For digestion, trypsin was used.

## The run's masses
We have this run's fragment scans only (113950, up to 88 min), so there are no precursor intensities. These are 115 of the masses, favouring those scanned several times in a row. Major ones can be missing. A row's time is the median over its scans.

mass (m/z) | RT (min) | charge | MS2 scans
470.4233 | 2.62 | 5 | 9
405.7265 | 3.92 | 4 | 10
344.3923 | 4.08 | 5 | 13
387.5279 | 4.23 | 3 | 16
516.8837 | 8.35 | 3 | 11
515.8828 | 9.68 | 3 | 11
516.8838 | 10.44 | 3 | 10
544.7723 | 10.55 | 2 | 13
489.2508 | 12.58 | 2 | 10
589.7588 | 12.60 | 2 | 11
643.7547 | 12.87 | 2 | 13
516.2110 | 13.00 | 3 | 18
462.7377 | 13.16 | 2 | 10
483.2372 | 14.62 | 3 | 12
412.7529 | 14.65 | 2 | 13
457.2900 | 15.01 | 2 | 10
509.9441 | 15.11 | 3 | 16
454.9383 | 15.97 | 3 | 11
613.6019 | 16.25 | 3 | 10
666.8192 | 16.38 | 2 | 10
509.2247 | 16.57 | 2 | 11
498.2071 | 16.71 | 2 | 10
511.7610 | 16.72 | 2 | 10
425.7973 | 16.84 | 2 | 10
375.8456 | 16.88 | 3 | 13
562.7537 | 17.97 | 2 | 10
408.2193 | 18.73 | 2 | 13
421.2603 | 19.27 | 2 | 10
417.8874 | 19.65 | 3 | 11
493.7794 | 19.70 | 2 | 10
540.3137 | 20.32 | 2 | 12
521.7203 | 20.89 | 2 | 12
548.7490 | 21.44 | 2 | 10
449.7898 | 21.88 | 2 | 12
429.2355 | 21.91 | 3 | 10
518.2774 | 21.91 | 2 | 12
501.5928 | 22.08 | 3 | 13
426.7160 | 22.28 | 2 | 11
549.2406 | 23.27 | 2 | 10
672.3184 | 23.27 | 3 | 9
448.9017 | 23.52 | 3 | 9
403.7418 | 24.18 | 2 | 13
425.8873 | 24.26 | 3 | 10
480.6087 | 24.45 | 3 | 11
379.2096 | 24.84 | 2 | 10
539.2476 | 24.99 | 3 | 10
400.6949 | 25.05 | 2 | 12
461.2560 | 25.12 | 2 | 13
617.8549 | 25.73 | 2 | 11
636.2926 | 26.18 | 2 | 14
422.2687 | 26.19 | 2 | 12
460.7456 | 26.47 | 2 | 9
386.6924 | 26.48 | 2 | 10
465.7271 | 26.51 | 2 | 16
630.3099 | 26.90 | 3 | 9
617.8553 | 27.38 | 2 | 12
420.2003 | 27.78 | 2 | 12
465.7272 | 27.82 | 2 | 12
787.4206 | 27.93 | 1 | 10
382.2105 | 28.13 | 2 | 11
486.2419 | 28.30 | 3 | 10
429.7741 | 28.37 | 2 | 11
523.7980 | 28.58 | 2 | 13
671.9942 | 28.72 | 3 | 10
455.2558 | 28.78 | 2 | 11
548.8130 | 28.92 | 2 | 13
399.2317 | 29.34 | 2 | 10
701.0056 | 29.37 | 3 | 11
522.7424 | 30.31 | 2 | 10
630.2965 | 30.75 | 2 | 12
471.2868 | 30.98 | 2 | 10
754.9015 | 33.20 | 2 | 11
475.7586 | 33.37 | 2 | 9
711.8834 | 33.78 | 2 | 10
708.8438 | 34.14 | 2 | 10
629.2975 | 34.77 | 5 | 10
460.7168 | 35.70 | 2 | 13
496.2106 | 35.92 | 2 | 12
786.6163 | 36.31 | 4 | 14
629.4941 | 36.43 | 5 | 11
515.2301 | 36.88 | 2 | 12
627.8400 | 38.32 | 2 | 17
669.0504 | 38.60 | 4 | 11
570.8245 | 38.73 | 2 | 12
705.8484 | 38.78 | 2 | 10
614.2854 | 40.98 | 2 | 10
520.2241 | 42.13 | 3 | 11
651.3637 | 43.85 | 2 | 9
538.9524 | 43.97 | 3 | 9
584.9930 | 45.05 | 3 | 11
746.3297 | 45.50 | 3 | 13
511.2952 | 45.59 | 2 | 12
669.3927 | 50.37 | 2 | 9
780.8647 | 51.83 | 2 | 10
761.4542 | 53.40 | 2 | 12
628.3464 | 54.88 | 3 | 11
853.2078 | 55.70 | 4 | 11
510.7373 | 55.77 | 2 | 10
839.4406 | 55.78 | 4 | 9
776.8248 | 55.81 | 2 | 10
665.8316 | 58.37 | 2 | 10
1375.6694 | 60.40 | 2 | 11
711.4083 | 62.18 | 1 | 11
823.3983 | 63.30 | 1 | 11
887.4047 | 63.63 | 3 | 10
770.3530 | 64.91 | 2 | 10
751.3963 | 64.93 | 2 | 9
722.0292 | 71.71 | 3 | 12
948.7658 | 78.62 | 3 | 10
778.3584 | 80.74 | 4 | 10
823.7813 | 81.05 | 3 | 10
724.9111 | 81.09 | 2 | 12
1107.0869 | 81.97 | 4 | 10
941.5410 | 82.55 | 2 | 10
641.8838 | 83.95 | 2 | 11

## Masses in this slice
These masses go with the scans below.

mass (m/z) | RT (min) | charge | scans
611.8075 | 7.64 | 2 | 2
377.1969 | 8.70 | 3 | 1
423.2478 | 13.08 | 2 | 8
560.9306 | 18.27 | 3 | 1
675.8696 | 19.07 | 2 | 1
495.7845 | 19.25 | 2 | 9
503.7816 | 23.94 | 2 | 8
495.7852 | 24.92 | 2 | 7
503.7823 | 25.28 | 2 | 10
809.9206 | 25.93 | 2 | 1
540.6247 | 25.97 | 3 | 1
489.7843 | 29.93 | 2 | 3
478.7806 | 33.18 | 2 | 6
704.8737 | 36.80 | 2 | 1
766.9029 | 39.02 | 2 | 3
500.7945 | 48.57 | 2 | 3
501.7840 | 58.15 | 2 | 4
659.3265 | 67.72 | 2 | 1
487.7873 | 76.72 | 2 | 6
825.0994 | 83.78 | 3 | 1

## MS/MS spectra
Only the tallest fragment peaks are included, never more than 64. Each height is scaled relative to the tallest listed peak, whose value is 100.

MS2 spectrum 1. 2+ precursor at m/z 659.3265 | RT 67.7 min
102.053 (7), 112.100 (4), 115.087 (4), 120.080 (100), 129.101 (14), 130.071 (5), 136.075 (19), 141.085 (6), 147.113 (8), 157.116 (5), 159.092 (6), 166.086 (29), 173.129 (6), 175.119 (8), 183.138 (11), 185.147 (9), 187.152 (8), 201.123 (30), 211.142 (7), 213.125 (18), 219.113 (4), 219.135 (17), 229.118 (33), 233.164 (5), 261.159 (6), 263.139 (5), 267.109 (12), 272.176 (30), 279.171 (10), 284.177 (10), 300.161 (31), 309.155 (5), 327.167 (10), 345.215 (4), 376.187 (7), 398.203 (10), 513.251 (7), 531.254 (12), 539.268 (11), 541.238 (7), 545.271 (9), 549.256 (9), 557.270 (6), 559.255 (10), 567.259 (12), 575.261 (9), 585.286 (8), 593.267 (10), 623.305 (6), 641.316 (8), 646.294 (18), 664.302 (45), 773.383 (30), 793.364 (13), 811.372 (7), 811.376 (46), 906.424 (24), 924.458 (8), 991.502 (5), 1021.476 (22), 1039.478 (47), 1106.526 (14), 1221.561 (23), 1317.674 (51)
Putative peptide: EHPTQAFLDLF
Assignment confidence: firm
Interpreted peaks: y1+ = 166.086, y2+ = 279.171, b2+ = 267.109, b5+ = 593.267, b6+ = 664.302, b7+ = 811.372, b8+ = 924.458, b9+ = 1039.478, y2-H2O+ = 261.159, y3-H2O+ = 376.187, b5-H2O+ = 575.261, b6-H2O+ = 646.294, b7-H2O+ = 793.364, b9-H2O+ = 1021.476, a1+ = 102.053, PTQ-H2O internal = 309.155, PTQ internal = 327.167, PTQA internal = 398.203, PTQAF internal = 545.271, immonium F = 120.080

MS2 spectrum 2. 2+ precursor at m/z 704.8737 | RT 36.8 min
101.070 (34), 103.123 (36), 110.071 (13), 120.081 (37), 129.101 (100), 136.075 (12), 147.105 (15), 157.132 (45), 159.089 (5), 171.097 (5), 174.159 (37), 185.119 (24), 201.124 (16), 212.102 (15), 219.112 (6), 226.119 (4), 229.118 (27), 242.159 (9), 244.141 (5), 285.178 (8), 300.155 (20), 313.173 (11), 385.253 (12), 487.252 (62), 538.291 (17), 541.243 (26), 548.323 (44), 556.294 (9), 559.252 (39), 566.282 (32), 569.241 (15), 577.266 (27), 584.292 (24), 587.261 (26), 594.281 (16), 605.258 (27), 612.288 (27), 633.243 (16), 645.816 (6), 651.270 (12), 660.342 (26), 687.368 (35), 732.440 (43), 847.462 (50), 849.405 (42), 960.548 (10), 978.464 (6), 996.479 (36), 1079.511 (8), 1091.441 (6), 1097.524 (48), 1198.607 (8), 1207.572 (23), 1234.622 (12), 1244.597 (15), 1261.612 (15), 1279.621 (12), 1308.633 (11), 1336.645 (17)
Putative peptide: no reliable match

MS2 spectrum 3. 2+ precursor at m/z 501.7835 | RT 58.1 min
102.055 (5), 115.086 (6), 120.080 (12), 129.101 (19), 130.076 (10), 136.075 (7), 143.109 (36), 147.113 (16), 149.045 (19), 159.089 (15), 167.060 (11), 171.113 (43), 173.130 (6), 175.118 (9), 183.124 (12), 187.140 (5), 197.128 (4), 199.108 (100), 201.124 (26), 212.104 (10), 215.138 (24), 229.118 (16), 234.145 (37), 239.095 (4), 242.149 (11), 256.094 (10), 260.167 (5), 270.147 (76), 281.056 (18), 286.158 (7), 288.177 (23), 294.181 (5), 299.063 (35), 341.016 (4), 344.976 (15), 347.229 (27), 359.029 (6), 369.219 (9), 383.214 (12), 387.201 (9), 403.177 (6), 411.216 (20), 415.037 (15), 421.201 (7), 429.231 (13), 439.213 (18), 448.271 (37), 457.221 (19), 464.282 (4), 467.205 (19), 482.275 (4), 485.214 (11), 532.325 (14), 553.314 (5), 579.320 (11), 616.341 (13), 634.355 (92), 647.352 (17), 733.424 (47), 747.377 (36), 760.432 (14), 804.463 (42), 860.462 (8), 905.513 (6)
Putative peptide: [Formyl]-AVAVWTLSK
Assignment confidence: good
Interpreted peaks: y1+ = 147.113, y2+ = 234.145, y3+ = 347.229, y5+ = 634.355, y6+ = 733.424, y7+ = 804.463, b2+ = 199.108, b3+ = 270.147, y1-H2O+ = 129.101, y5-H2O+ = 616.341, a2+ = 171.113, a3+ = 242.149, LS-CO internal = 173.130, TL-H2O internal = 197.128, LS internal = 201.124, TL internal = 215.138, VW internal = 286.158, VWT internal = 387.201

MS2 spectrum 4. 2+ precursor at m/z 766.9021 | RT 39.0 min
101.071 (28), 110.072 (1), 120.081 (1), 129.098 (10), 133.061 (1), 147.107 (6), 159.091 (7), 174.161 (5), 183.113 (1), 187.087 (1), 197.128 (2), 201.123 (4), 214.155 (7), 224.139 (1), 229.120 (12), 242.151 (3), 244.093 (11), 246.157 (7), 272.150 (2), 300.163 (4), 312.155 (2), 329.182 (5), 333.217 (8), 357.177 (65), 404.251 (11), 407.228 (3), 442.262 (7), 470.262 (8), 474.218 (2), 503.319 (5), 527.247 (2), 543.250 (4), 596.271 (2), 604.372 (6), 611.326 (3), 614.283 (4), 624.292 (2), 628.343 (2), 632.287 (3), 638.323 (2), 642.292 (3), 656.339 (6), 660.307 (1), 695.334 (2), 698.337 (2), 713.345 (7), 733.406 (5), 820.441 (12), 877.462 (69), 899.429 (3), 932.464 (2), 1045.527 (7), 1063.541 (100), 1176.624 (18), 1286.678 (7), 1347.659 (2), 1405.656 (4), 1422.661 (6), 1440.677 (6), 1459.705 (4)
Putative peptide: LDQIWGSETVASVK
Assignment confidence: firm
Interpreted peaks: y3+ = 333.217, y4+ = 404.251, y5+ = 503.319, y6+ = 604.372, y7+ = 733.406, y8+ = 820.441, y9+ = 877.462, y10+ = 1063.541, y11+ = 1176.624, b2+ = 229.120, b3+ = 357.177, b4+ = 470.262, b5+ = 656.339, y10-H2O+ = 1045.527, y12-H2O+ = 1286.678, a2+ = 201.123, a3+ = 329.182, a5+ = 628.343, QI-CO internal = 214.155, QI internal = 242.151, DQ internal = 244.093, immonium Q = 101.071, immonium W = 159.091

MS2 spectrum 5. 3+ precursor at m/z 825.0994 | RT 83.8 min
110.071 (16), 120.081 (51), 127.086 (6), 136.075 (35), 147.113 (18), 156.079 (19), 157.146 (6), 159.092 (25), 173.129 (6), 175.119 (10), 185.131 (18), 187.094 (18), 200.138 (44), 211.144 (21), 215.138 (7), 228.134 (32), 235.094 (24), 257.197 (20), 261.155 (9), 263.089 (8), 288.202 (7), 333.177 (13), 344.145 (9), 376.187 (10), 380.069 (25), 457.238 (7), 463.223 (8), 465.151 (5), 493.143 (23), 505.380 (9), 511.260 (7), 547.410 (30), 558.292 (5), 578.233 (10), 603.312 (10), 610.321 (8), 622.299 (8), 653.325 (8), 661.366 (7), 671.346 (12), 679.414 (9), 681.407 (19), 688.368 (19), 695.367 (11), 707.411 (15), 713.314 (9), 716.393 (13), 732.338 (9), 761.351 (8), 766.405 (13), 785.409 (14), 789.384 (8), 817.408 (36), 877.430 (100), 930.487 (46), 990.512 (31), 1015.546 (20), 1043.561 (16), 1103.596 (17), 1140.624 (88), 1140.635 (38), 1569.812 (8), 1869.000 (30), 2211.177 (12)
Putative peptide: NILFDIANDDSLPLLENQIGEK at M+2
Assignment confidence: good
Interpreted peaks: y1+ = 147.113, y3+ = 333.177, y6+ = 688.368, y7+ = 817.408, y8+ = 930.487, y9+ = 1043.561, y10+ = 1140.624, b2+ = 228.134, b5+ = 603.312, b6+ = 716.393, y8-NH3++ = 457.238, a2+ = 200.138, LFD internal = 376.187, PLLENQ internal = 695.367, immonium F = 120.081

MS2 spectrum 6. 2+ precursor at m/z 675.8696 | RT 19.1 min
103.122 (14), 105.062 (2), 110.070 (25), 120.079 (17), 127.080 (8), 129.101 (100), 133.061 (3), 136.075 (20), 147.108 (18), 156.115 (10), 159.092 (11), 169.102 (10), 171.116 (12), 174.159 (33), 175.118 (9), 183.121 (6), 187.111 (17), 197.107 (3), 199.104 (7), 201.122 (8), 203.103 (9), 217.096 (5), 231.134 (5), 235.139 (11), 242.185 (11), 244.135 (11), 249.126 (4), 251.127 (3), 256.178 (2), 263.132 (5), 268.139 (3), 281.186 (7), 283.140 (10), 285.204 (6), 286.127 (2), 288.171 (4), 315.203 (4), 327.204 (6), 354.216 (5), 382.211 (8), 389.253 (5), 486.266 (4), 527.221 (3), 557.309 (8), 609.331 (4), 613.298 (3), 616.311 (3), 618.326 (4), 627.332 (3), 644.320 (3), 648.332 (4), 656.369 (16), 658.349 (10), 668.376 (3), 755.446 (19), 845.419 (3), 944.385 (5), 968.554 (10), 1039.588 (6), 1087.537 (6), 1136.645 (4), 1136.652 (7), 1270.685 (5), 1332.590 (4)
Putative peptide: DVPANVVVAGNPAK
Assignment confidence: firm
Interpreted peaks: y3+ = 315.203, y5+ = 486.266, y6+ = 557.309, y7+ = 656.369, y8+ = 755.446, y10+ = 968.554, y11+ = 1039.588, y12+ = 1136.645, y2-NH3+ = 201.122, a2+ = 187.111

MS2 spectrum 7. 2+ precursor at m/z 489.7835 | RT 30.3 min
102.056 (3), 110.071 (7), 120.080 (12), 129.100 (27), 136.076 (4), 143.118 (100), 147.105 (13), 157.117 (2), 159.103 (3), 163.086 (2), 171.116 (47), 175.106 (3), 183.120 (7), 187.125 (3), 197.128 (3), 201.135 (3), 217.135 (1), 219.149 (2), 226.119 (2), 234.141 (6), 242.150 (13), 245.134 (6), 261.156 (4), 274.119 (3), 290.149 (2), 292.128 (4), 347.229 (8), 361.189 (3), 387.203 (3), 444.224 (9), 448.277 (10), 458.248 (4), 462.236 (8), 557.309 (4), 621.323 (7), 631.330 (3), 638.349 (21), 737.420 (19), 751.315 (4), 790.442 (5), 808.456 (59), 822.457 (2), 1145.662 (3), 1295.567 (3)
Putative peptide: AVAVW[Trp->Kynurenin]TLSK
Assignment confidence: good
Interpreted peaks: y3+ = 347.229, y4+ = 448.277, y5+ = 638.349, y6+ = 737.420, y7+ = 808.456, b3+ = 242.150, y5-NH3+ = 621.323, y7-H2O+ = 790.442, a2+ = 143.118, W[Trp->Kynurenin]T-H2O internal = 274.119, VW[Trp->Kynurenin] internal = 290.149, W[Trp->Kynurenin]T internal = 292.128, AVW[Trp->Kynurenin] internal = 361.189, AVW[Trp->Kynurenin]T internal = 462.236

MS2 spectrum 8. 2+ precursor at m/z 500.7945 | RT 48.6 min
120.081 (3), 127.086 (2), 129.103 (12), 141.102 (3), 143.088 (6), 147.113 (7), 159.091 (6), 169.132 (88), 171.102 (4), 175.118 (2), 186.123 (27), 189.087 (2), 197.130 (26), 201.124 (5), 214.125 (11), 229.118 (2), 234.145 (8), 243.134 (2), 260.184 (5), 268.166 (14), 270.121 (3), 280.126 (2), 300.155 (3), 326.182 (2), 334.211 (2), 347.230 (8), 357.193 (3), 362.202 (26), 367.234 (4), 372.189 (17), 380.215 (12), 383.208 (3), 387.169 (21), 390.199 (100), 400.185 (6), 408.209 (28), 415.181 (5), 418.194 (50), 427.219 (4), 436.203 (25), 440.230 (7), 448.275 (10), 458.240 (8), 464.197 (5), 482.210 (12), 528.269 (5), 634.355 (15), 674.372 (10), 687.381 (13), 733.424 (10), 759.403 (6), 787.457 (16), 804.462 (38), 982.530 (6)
Compared with scan 3, the neutral mass is about 1.98 Da lighter. Shared peaks include that scan's y1+, y2+, y3+, y5+, y6+ and y7+. Shifted by that mass: that scan's b2+ to 197.130, b3+ to 268.166.
Putative peptide: [Delta:H(2)C(2)]-AVAVWTLSK
Assignment confidence: fair
Interpreted peaks: y1+ = 147.113, y2+ = 234.145, y3+ = 347.230, y4+ = 448.275, y5+ = 634.355, y6+ = 733.424, y7+ = 804.462, b2+ = 197.130, b3+ = 268.166, b4+ = 367.234, y1-H2O+ = 129.103, a2+ = 169.132, AVW internal = 357.193, AVWT internal = 458.240, immonium W = 159.091

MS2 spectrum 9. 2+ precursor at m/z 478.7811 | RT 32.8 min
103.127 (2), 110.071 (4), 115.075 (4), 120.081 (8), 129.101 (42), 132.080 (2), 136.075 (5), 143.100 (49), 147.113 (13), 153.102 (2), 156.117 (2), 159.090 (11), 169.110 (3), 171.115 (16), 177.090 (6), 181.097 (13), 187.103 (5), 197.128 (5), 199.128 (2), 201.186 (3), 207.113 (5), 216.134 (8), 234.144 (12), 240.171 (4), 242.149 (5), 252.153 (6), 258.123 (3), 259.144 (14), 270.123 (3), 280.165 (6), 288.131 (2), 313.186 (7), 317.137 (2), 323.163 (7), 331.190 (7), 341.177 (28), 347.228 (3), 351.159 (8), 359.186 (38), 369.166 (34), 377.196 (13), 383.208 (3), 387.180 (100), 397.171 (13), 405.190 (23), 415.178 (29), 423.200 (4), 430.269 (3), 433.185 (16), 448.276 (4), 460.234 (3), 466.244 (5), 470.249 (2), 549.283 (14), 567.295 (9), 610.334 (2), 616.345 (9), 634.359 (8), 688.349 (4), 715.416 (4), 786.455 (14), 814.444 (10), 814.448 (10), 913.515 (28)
Putative peptide: unassigned

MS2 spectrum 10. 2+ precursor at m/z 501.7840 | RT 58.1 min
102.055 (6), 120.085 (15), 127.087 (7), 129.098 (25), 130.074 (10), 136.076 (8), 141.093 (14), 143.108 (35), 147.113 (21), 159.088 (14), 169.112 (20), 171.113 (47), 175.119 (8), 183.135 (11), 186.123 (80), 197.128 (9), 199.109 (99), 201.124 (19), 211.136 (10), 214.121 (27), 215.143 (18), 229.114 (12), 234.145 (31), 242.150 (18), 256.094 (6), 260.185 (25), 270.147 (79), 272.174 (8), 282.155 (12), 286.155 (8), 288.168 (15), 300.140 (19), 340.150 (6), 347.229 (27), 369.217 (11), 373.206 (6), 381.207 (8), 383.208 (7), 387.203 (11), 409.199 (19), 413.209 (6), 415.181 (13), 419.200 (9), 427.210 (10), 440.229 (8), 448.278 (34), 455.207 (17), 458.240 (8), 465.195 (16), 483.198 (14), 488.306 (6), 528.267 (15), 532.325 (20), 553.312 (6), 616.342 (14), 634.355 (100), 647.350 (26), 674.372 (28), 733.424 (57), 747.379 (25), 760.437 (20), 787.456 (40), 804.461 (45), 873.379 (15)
The same precursor as scan 3 and at about the same time. Shared peaks include that scan's b2+, b3+, y1+, y2+, y3+, y5+, y6+ and y7+.
Putative peptide: [Formyl]-AVAVWTLSK
Assignment confidence: good
Interpreted peaks: y1+ = 147.113, y2+ = 234.145, y3+ = 347.229, y4+ = 448.278, y5+ = 634.355, y6+ = 733.424, y7+ = 804.461, b2+ = 199.109, b3+ = 270.147, b4+ = 369.217, y5-H2O+ = 616.342, a2+ = 171.113, a3+ = 242.150, LS internal = 201.124, VW internal = 286.155, VWT internal = 387.203, AVWT internal = 458.240

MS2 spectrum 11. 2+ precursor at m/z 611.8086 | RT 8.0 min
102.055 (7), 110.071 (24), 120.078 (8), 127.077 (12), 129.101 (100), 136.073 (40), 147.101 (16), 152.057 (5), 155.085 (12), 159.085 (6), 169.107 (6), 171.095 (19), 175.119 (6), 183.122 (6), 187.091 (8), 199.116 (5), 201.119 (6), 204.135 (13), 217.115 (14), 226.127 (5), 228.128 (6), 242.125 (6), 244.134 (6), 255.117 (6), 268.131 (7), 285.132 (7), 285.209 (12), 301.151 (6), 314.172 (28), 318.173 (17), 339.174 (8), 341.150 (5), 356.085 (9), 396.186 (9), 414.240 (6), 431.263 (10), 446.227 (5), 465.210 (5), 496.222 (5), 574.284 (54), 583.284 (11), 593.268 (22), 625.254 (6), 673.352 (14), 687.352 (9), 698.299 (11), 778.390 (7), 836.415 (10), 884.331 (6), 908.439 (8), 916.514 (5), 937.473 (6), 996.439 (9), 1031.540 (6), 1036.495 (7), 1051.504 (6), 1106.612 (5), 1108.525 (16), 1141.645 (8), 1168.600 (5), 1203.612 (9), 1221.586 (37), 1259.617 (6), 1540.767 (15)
Putative peptide: LGGGTYVPDQSK at M+1
Assignment confidence: firm
Interpreted peaks: y5+ = 574.284, y6+ = 673.352, y7+ = 836.415, y10+ = 1051.504, y11+ = 1108.525, y1-H2O+ = 129.101, immonium Y = 136.073

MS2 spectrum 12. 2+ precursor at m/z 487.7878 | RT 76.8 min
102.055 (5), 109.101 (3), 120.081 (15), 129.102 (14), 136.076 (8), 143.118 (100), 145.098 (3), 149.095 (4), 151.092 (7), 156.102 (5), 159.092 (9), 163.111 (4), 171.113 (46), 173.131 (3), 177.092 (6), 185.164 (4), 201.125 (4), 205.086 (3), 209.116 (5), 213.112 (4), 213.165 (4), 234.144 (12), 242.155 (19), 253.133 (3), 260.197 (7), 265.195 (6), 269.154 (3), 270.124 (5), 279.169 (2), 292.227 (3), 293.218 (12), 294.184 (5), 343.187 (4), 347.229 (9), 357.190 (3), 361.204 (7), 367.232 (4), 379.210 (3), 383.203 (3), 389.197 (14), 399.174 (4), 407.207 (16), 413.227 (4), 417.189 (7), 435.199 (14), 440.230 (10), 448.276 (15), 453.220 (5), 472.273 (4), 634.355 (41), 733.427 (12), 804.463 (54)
Compared with scan 7, this peptide measures about 3.99 Da lighter. Recurring here: that scan's y3+ and y4+. Moved by the same mass: scan 7's y5+ to 634.355, y6+ to 733.427, y7+ to 804.463.
Putative peptide: AVAVWTLSK
Assignment confidence: firm
Interpreted peaks: y2+ = 234.144, y3+ = 347.229, y4+ = 448.276, y5+ = 634.355, y6+ = 733.427, y7+ = 804.463, b2+ = 171.113, y1-H2O+ = 129.102, a2+ = 143.118, LS internal = 201.125, AVW internal = 357.190, immonium W = 159.092

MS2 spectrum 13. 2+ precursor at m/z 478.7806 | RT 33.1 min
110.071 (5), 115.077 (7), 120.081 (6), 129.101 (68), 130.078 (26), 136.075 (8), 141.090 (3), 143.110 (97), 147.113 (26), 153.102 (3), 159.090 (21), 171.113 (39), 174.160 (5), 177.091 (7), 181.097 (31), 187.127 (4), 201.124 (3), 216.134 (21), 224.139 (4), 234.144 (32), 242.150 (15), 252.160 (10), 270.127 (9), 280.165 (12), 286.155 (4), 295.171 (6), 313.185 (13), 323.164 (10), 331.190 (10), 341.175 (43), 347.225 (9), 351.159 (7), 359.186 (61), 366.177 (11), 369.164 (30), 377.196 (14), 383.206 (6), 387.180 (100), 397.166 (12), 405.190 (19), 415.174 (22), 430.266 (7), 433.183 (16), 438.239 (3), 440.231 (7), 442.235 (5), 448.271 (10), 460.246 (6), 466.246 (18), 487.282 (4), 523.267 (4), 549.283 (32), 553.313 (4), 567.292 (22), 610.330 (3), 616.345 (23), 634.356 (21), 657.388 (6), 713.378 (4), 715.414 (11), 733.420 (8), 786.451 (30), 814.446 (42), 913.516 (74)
Putative peptide: no confident match

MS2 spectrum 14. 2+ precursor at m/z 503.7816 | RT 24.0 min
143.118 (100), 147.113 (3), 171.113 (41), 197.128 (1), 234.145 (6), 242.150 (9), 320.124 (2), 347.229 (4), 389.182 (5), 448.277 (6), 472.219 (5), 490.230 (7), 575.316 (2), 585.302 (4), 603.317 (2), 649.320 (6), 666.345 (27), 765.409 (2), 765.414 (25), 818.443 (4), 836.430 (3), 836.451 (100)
Relative to scan 12, this peptide measures about 31.99 Da heavier. Shared peaks include that scan's b2+, y2+, y3+ and y4+. Moved by the same mass: that scan's y5+ to 666.345, y6+ to 765.414, y7+ to 836.451.
Putative peptide: AVAVW[Dioxidation]TLSK
Assignment confidence: good
Interpreted peaks: y1+ = 147.113, y2+ = 234.145, y3+ = 347.229, y4+ = 448.277, y5+ = 666.345, y6+ = 765.414, y7+ = 836.451, b2+ = 171.113, b3+ = 242.150, y5-NH3+ = 649.320, y7-H2O+ = 818.443, a2+ = 143.118, W[Dioxidation]T internal = 320.124, AVW[Dioxidation] internal = 389.182, AVW[Dioxidation]T internal = 490.230

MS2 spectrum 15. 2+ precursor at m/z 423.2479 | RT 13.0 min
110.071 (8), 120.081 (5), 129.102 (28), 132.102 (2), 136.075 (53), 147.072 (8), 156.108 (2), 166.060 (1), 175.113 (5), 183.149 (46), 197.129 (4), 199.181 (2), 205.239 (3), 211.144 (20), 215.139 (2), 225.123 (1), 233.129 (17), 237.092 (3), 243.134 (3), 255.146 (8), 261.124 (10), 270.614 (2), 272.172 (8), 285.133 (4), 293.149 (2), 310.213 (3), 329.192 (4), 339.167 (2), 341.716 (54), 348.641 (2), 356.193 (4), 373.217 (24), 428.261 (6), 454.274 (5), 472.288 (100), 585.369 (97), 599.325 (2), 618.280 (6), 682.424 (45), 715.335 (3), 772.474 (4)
Putative peptide: YPIVTPR
Assignment confidence: firm
Interpreted peaks: y2+ = 272.172, y3+ = 373.217, y4+ = 472.288, y5+ = 585.369, y6+ = 682.424, y6++ = 341.716, b2+ = 261.124, y2-NH3+ = 255.146, y4-H2O+ = 454.274, a2+ = 233.129, PI-CO internal = 183.149, PI internal = 211.144, PIV internal = 310.213, immonium Y = 136.075

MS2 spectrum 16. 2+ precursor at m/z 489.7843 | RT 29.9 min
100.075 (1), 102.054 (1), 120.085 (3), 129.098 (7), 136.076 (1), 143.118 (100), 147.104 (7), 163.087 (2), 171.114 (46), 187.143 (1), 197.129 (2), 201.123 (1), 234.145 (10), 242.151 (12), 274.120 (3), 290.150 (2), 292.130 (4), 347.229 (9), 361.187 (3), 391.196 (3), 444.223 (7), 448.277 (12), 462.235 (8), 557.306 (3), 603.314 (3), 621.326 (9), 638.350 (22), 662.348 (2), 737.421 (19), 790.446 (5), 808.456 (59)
The same precursor as scan 7 and at about the same time. Recurring here: that scan's b3+, y3+, y4+, y5+, y6+ and y7+.
Putative peptide: AVAVW[Trp->Kynurenin]TLSK
Assignment confidence: good
Interpreted peaks: y2+ = 234.145, y3+ = 347.229, y4+ = 448.277, y5+ = 638.350, y6+ = 737.421, y7+ = 808.456, b2+ = 171.114, b3+ = 242.151, y5-NH3+ = 621.326, y7-H2O+ = 790.446, a2+ = 143.118, LS internal = 201.123, W[Trp->Kynurenin]T-H2O internal = 274.120, VW[Trp->Kynurenin] internal = 290.150, W[Trp->Kynurenin]T internal = 292.130, AVW[Trp->Kynurenin] internal = 361.187, VW[Trp->Kynurenin]T internal = 391.196, AVW[Trp->Kynurenin]T internal = 462.235

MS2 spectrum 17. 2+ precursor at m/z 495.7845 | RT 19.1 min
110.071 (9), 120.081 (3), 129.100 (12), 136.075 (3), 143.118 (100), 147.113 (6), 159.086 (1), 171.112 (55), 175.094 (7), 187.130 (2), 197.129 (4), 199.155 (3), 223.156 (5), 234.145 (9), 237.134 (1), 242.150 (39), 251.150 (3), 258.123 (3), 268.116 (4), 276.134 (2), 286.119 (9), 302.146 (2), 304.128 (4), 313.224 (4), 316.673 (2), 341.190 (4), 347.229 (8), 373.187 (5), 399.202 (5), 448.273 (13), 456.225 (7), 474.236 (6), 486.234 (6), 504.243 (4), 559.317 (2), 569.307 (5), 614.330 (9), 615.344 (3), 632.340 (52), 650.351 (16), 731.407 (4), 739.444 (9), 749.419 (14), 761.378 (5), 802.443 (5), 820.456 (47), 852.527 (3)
Against scan 12, the neutral mass is about 15.99 Da heavier. Shared peaks include that scan's b2+, y2+, y3+ and y4+. Shifted by that mass: scan 12's y5+ to 650.351, y6+ to 749.419, y7+ to 820.456.
Putative peptide: AVAVW[Oxidation]TLSK
Assignment confidence: good
Interpreted peaks: y1+ = 147.113, y2+ = 234.145, y3+ = 347.229, y4+ = 448.273, y5+ = 650.351, y6+ = 749.419, y7+ = 820.456, b2+ = 171.112, b3+ = 242.150, y5-H2O+ = 632.340, y5-H2O++ = 316.673, y6-H2O+ = 731.407, y7-H2O+ = 802.443, a2+ = 143.118, W[Oxidation]T-CO internal = 276.134, W[Oxidation]T-H2O internal = 286.119, W[Oxidation]T internal = 304.128, AVW[Oxidation] internal = 373.187, AVW[Oxidation]T internal = 474.236, W[Oxidation]TLS internal = 504.243

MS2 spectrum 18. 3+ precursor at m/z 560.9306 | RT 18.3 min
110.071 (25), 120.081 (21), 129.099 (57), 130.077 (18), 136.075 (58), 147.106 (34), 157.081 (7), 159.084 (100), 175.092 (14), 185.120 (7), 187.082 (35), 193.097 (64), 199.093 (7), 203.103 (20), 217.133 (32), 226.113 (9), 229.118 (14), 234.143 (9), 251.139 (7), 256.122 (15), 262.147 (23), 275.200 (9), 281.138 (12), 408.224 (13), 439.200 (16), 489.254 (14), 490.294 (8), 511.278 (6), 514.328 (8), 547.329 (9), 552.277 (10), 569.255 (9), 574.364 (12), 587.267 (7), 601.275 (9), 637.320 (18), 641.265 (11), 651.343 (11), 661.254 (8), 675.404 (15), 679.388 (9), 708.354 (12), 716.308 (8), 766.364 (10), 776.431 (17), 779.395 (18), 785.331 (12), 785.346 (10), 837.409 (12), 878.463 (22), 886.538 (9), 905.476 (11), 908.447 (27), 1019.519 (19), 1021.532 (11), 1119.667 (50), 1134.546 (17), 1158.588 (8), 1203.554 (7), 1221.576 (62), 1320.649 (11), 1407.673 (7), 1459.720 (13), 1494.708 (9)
Putative peptide: DASSVSDNESDWLKK
Assignment confidence: good
Interpreted peaks: y6+ = 776.431, y7+ = 905.476, y8+ = 1019.519, y9+ = 1134.546, y10+ = 1221.576, y11+ = 1320.649, y12+ = 1407.673, y13+ = 1494.708, y10-H2O+ = 1203.554

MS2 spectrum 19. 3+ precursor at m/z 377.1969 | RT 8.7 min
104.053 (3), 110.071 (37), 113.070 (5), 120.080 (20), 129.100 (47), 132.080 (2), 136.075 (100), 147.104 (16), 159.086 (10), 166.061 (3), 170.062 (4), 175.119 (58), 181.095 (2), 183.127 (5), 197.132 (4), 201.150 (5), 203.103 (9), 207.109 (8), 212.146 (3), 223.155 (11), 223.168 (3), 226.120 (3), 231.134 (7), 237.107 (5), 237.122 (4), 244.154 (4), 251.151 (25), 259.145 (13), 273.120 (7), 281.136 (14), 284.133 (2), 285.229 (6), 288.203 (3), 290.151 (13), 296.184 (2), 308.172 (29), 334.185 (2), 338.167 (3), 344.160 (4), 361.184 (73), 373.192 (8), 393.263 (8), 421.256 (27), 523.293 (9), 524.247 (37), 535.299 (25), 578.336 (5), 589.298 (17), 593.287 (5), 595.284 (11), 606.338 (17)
Putative peptide: HLGLNAYADR
Assignment confidence: firm
Interpreted peaks: y1+ = 175.119, y3+ = 361.184, y3++ = 181.095, y4+ = 524.247, y5+ = 595.284, b2+ = 251.151, b3+ = 308.172, b4+ = 421.256, b5+ = 535.299, b6+ = 606.338, y2-NH3+ = 273.120, y3-NH3+ = 344.160, b5-H2O++ = 259.145, a2+ = 223.155, a4+ = 393.263, immonium H = 110.071, immonium Y = 136.075

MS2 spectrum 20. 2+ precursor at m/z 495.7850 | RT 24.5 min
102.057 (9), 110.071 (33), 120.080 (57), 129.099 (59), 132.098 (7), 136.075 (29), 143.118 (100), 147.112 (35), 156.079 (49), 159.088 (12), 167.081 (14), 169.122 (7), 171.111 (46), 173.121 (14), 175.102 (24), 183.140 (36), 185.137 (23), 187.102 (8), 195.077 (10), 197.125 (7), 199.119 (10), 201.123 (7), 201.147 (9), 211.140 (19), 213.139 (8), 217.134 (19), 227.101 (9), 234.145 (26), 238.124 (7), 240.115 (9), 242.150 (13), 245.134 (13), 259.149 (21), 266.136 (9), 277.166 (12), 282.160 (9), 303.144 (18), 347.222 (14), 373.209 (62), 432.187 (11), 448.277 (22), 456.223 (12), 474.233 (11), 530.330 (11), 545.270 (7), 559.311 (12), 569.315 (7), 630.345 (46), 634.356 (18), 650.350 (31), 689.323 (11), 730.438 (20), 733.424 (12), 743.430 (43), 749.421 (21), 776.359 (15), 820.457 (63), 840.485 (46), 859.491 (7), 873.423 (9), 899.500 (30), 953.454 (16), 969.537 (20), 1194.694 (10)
Same precursor as scan 17, but 5 min later. The peaks in common include scan 17's b3+, y1+, y2+, y3+, y4+, y5+, y6+ and y7+.
Putative peptide: AVAVW[Oxidation]TLSK
Assignment confidence: fair
Interpreted peaks: y1+ = 147.112, y2+ = 234.145, y3+ = 347.222, y4+ = 448.277, y5+ = 650.350, y6+ = 749.421, y7+ = 820.457, b2+ = 171.111, b3+ = 242.150, a2+ = 143.118, AVW[Oxidation]T internal = 474.233

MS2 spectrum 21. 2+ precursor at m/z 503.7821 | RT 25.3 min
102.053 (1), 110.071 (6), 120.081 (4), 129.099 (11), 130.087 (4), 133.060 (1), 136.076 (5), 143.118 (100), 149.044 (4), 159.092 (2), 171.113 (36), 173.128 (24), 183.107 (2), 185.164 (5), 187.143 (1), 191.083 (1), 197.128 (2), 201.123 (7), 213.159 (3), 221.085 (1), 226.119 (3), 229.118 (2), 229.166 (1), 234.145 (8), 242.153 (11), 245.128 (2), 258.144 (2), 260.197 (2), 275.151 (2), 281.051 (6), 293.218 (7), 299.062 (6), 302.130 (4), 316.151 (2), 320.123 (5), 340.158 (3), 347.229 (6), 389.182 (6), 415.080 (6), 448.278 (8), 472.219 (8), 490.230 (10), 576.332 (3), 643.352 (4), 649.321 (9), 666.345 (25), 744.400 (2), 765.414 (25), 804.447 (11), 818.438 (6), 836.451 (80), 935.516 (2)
Same precursor as scan 14. The peaks in common include scan 14's b2+, b3+, y2+, y3+, y4+, y5+, y6+ and y7+.
Putative peptide: AVAVW[Dioxidation]TLSK
Assignment confidence: good
Interpreted peaks: y2+ = 234.145, y3+ = 347.229, y4+ = 448.278, y5+ = 666.345, y6+ = 765.414, y7+ = 836.451, y8+ = 935.516, b2+ = 171.113, b3+ = 242.153, y1-NH3+ = 130.087, y5-NH3+ = 649.321, y7-H2O+ = 818.438, a2+ = 143.118, LS-CO internal = 173.128, LS internal = 201.123, W[Dioxidation]T internal = 320.123, AVW[Dioxidation] internal = 389.182, AVW[Dioxidation]T internal = 490.230, immonium W = 159.092

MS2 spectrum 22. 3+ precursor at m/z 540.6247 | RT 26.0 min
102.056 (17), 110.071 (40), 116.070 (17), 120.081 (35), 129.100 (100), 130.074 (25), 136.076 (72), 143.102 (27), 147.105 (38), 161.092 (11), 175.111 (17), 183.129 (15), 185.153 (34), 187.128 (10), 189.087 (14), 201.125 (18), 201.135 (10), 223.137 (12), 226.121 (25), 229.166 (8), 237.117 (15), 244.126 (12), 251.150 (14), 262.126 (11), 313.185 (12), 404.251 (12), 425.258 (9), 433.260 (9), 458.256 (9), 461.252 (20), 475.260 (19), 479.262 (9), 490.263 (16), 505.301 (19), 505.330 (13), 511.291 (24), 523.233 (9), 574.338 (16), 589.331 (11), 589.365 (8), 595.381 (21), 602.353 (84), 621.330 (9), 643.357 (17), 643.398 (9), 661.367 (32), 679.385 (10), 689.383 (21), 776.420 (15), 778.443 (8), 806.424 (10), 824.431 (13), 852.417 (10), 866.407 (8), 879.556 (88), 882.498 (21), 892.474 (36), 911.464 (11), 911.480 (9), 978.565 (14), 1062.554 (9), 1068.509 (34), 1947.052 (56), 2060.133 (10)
Putative peptide: EVLHLSYSSPTSGIK at M+2
Assignment confidence: firm
Interpreted peaks: y4+ = 404.251, y5+ = 505.301, y6+ = 602.353, y7+ = 689.383, y8+ = 776.420, b4+ = 479.262, b6+ = 679.385, b4-H2O+ = 461.252, b5-H2O+ = 574.338, b6-H2O+ = 661.367, b7-H2O+ = 824.431, b8-H2O+ = 911.464, a1+ = 102.056, a2+ = 201.125, immonium H = 110.071, immonium Y = 136.076

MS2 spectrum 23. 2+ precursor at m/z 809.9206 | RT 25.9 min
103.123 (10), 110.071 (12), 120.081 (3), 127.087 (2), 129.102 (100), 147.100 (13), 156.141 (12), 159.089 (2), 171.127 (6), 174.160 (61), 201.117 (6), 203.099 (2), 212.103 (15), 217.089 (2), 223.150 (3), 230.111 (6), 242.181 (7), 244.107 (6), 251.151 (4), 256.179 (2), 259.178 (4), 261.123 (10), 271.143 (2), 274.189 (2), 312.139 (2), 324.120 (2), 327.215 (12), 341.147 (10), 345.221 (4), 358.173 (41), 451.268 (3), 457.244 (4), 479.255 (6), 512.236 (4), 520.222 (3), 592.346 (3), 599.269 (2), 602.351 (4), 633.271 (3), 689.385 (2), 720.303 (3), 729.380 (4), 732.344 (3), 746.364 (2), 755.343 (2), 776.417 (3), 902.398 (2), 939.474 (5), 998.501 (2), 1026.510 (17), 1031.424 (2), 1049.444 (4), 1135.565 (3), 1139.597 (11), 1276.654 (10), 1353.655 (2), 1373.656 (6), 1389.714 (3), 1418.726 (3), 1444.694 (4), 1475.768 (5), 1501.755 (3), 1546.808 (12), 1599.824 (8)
Putative peptide: EVLHLSYSSPTSGIK at M+1
Assignment confidence: good
Interpreted peaks: y6+ = 602.351, y7+ = 689.385, y8+ = 776.417, y9+ = 939.474, y10+ = 1026.510, y11+ = 1139.597, y12+ = 1276.654, b4+ = 479.255, b5+ = 592.346, y1-H2O+ = 129.102, b9-H2O+ = 998.501, a4+ = 451.268, immonium H = 110.071

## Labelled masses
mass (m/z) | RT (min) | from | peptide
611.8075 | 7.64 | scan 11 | LGGGTYVPDQSK at M+1
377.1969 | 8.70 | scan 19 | HLGLNAYADR
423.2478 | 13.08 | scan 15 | YPIVTPR
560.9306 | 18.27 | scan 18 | DASSVSDNESDWLKK
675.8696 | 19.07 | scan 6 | DVPANVVVAGNPAK
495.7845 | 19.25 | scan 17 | AVAVW[Oxidation]TLSK
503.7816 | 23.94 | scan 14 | AVAVW[Dioxidation]TLSK
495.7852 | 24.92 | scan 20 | AVAVW[Oxidation]TLSK (uncertain)
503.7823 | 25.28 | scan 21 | AVAVW[Dioxidation]TLSK
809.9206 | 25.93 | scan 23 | EVLHLSYSSPTSGIK at M+1
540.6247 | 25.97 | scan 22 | EVLHLSYSSPTSGIK at M+2
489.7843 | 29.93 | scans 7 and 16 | AVAVW[Trp->Kynurenin]TLSK
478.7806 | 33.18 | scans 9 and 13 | unknown
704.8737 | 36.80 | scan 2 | unknown
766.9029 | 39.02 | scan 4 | LDQIWGSETVASVK
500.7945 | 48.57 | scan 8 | [Delta:H(2)C(2)]-AVAVWTLSK (uncertain)
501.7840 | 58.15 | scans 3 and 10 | [Formyl]-AVAVWTLSK
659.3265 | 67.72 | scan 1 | EHPTQAFLDLF
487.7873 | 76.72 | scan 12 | AVAVWTLSK
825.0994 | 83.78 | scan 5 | NILFDIANDDSLPLLENQIGEK at M+2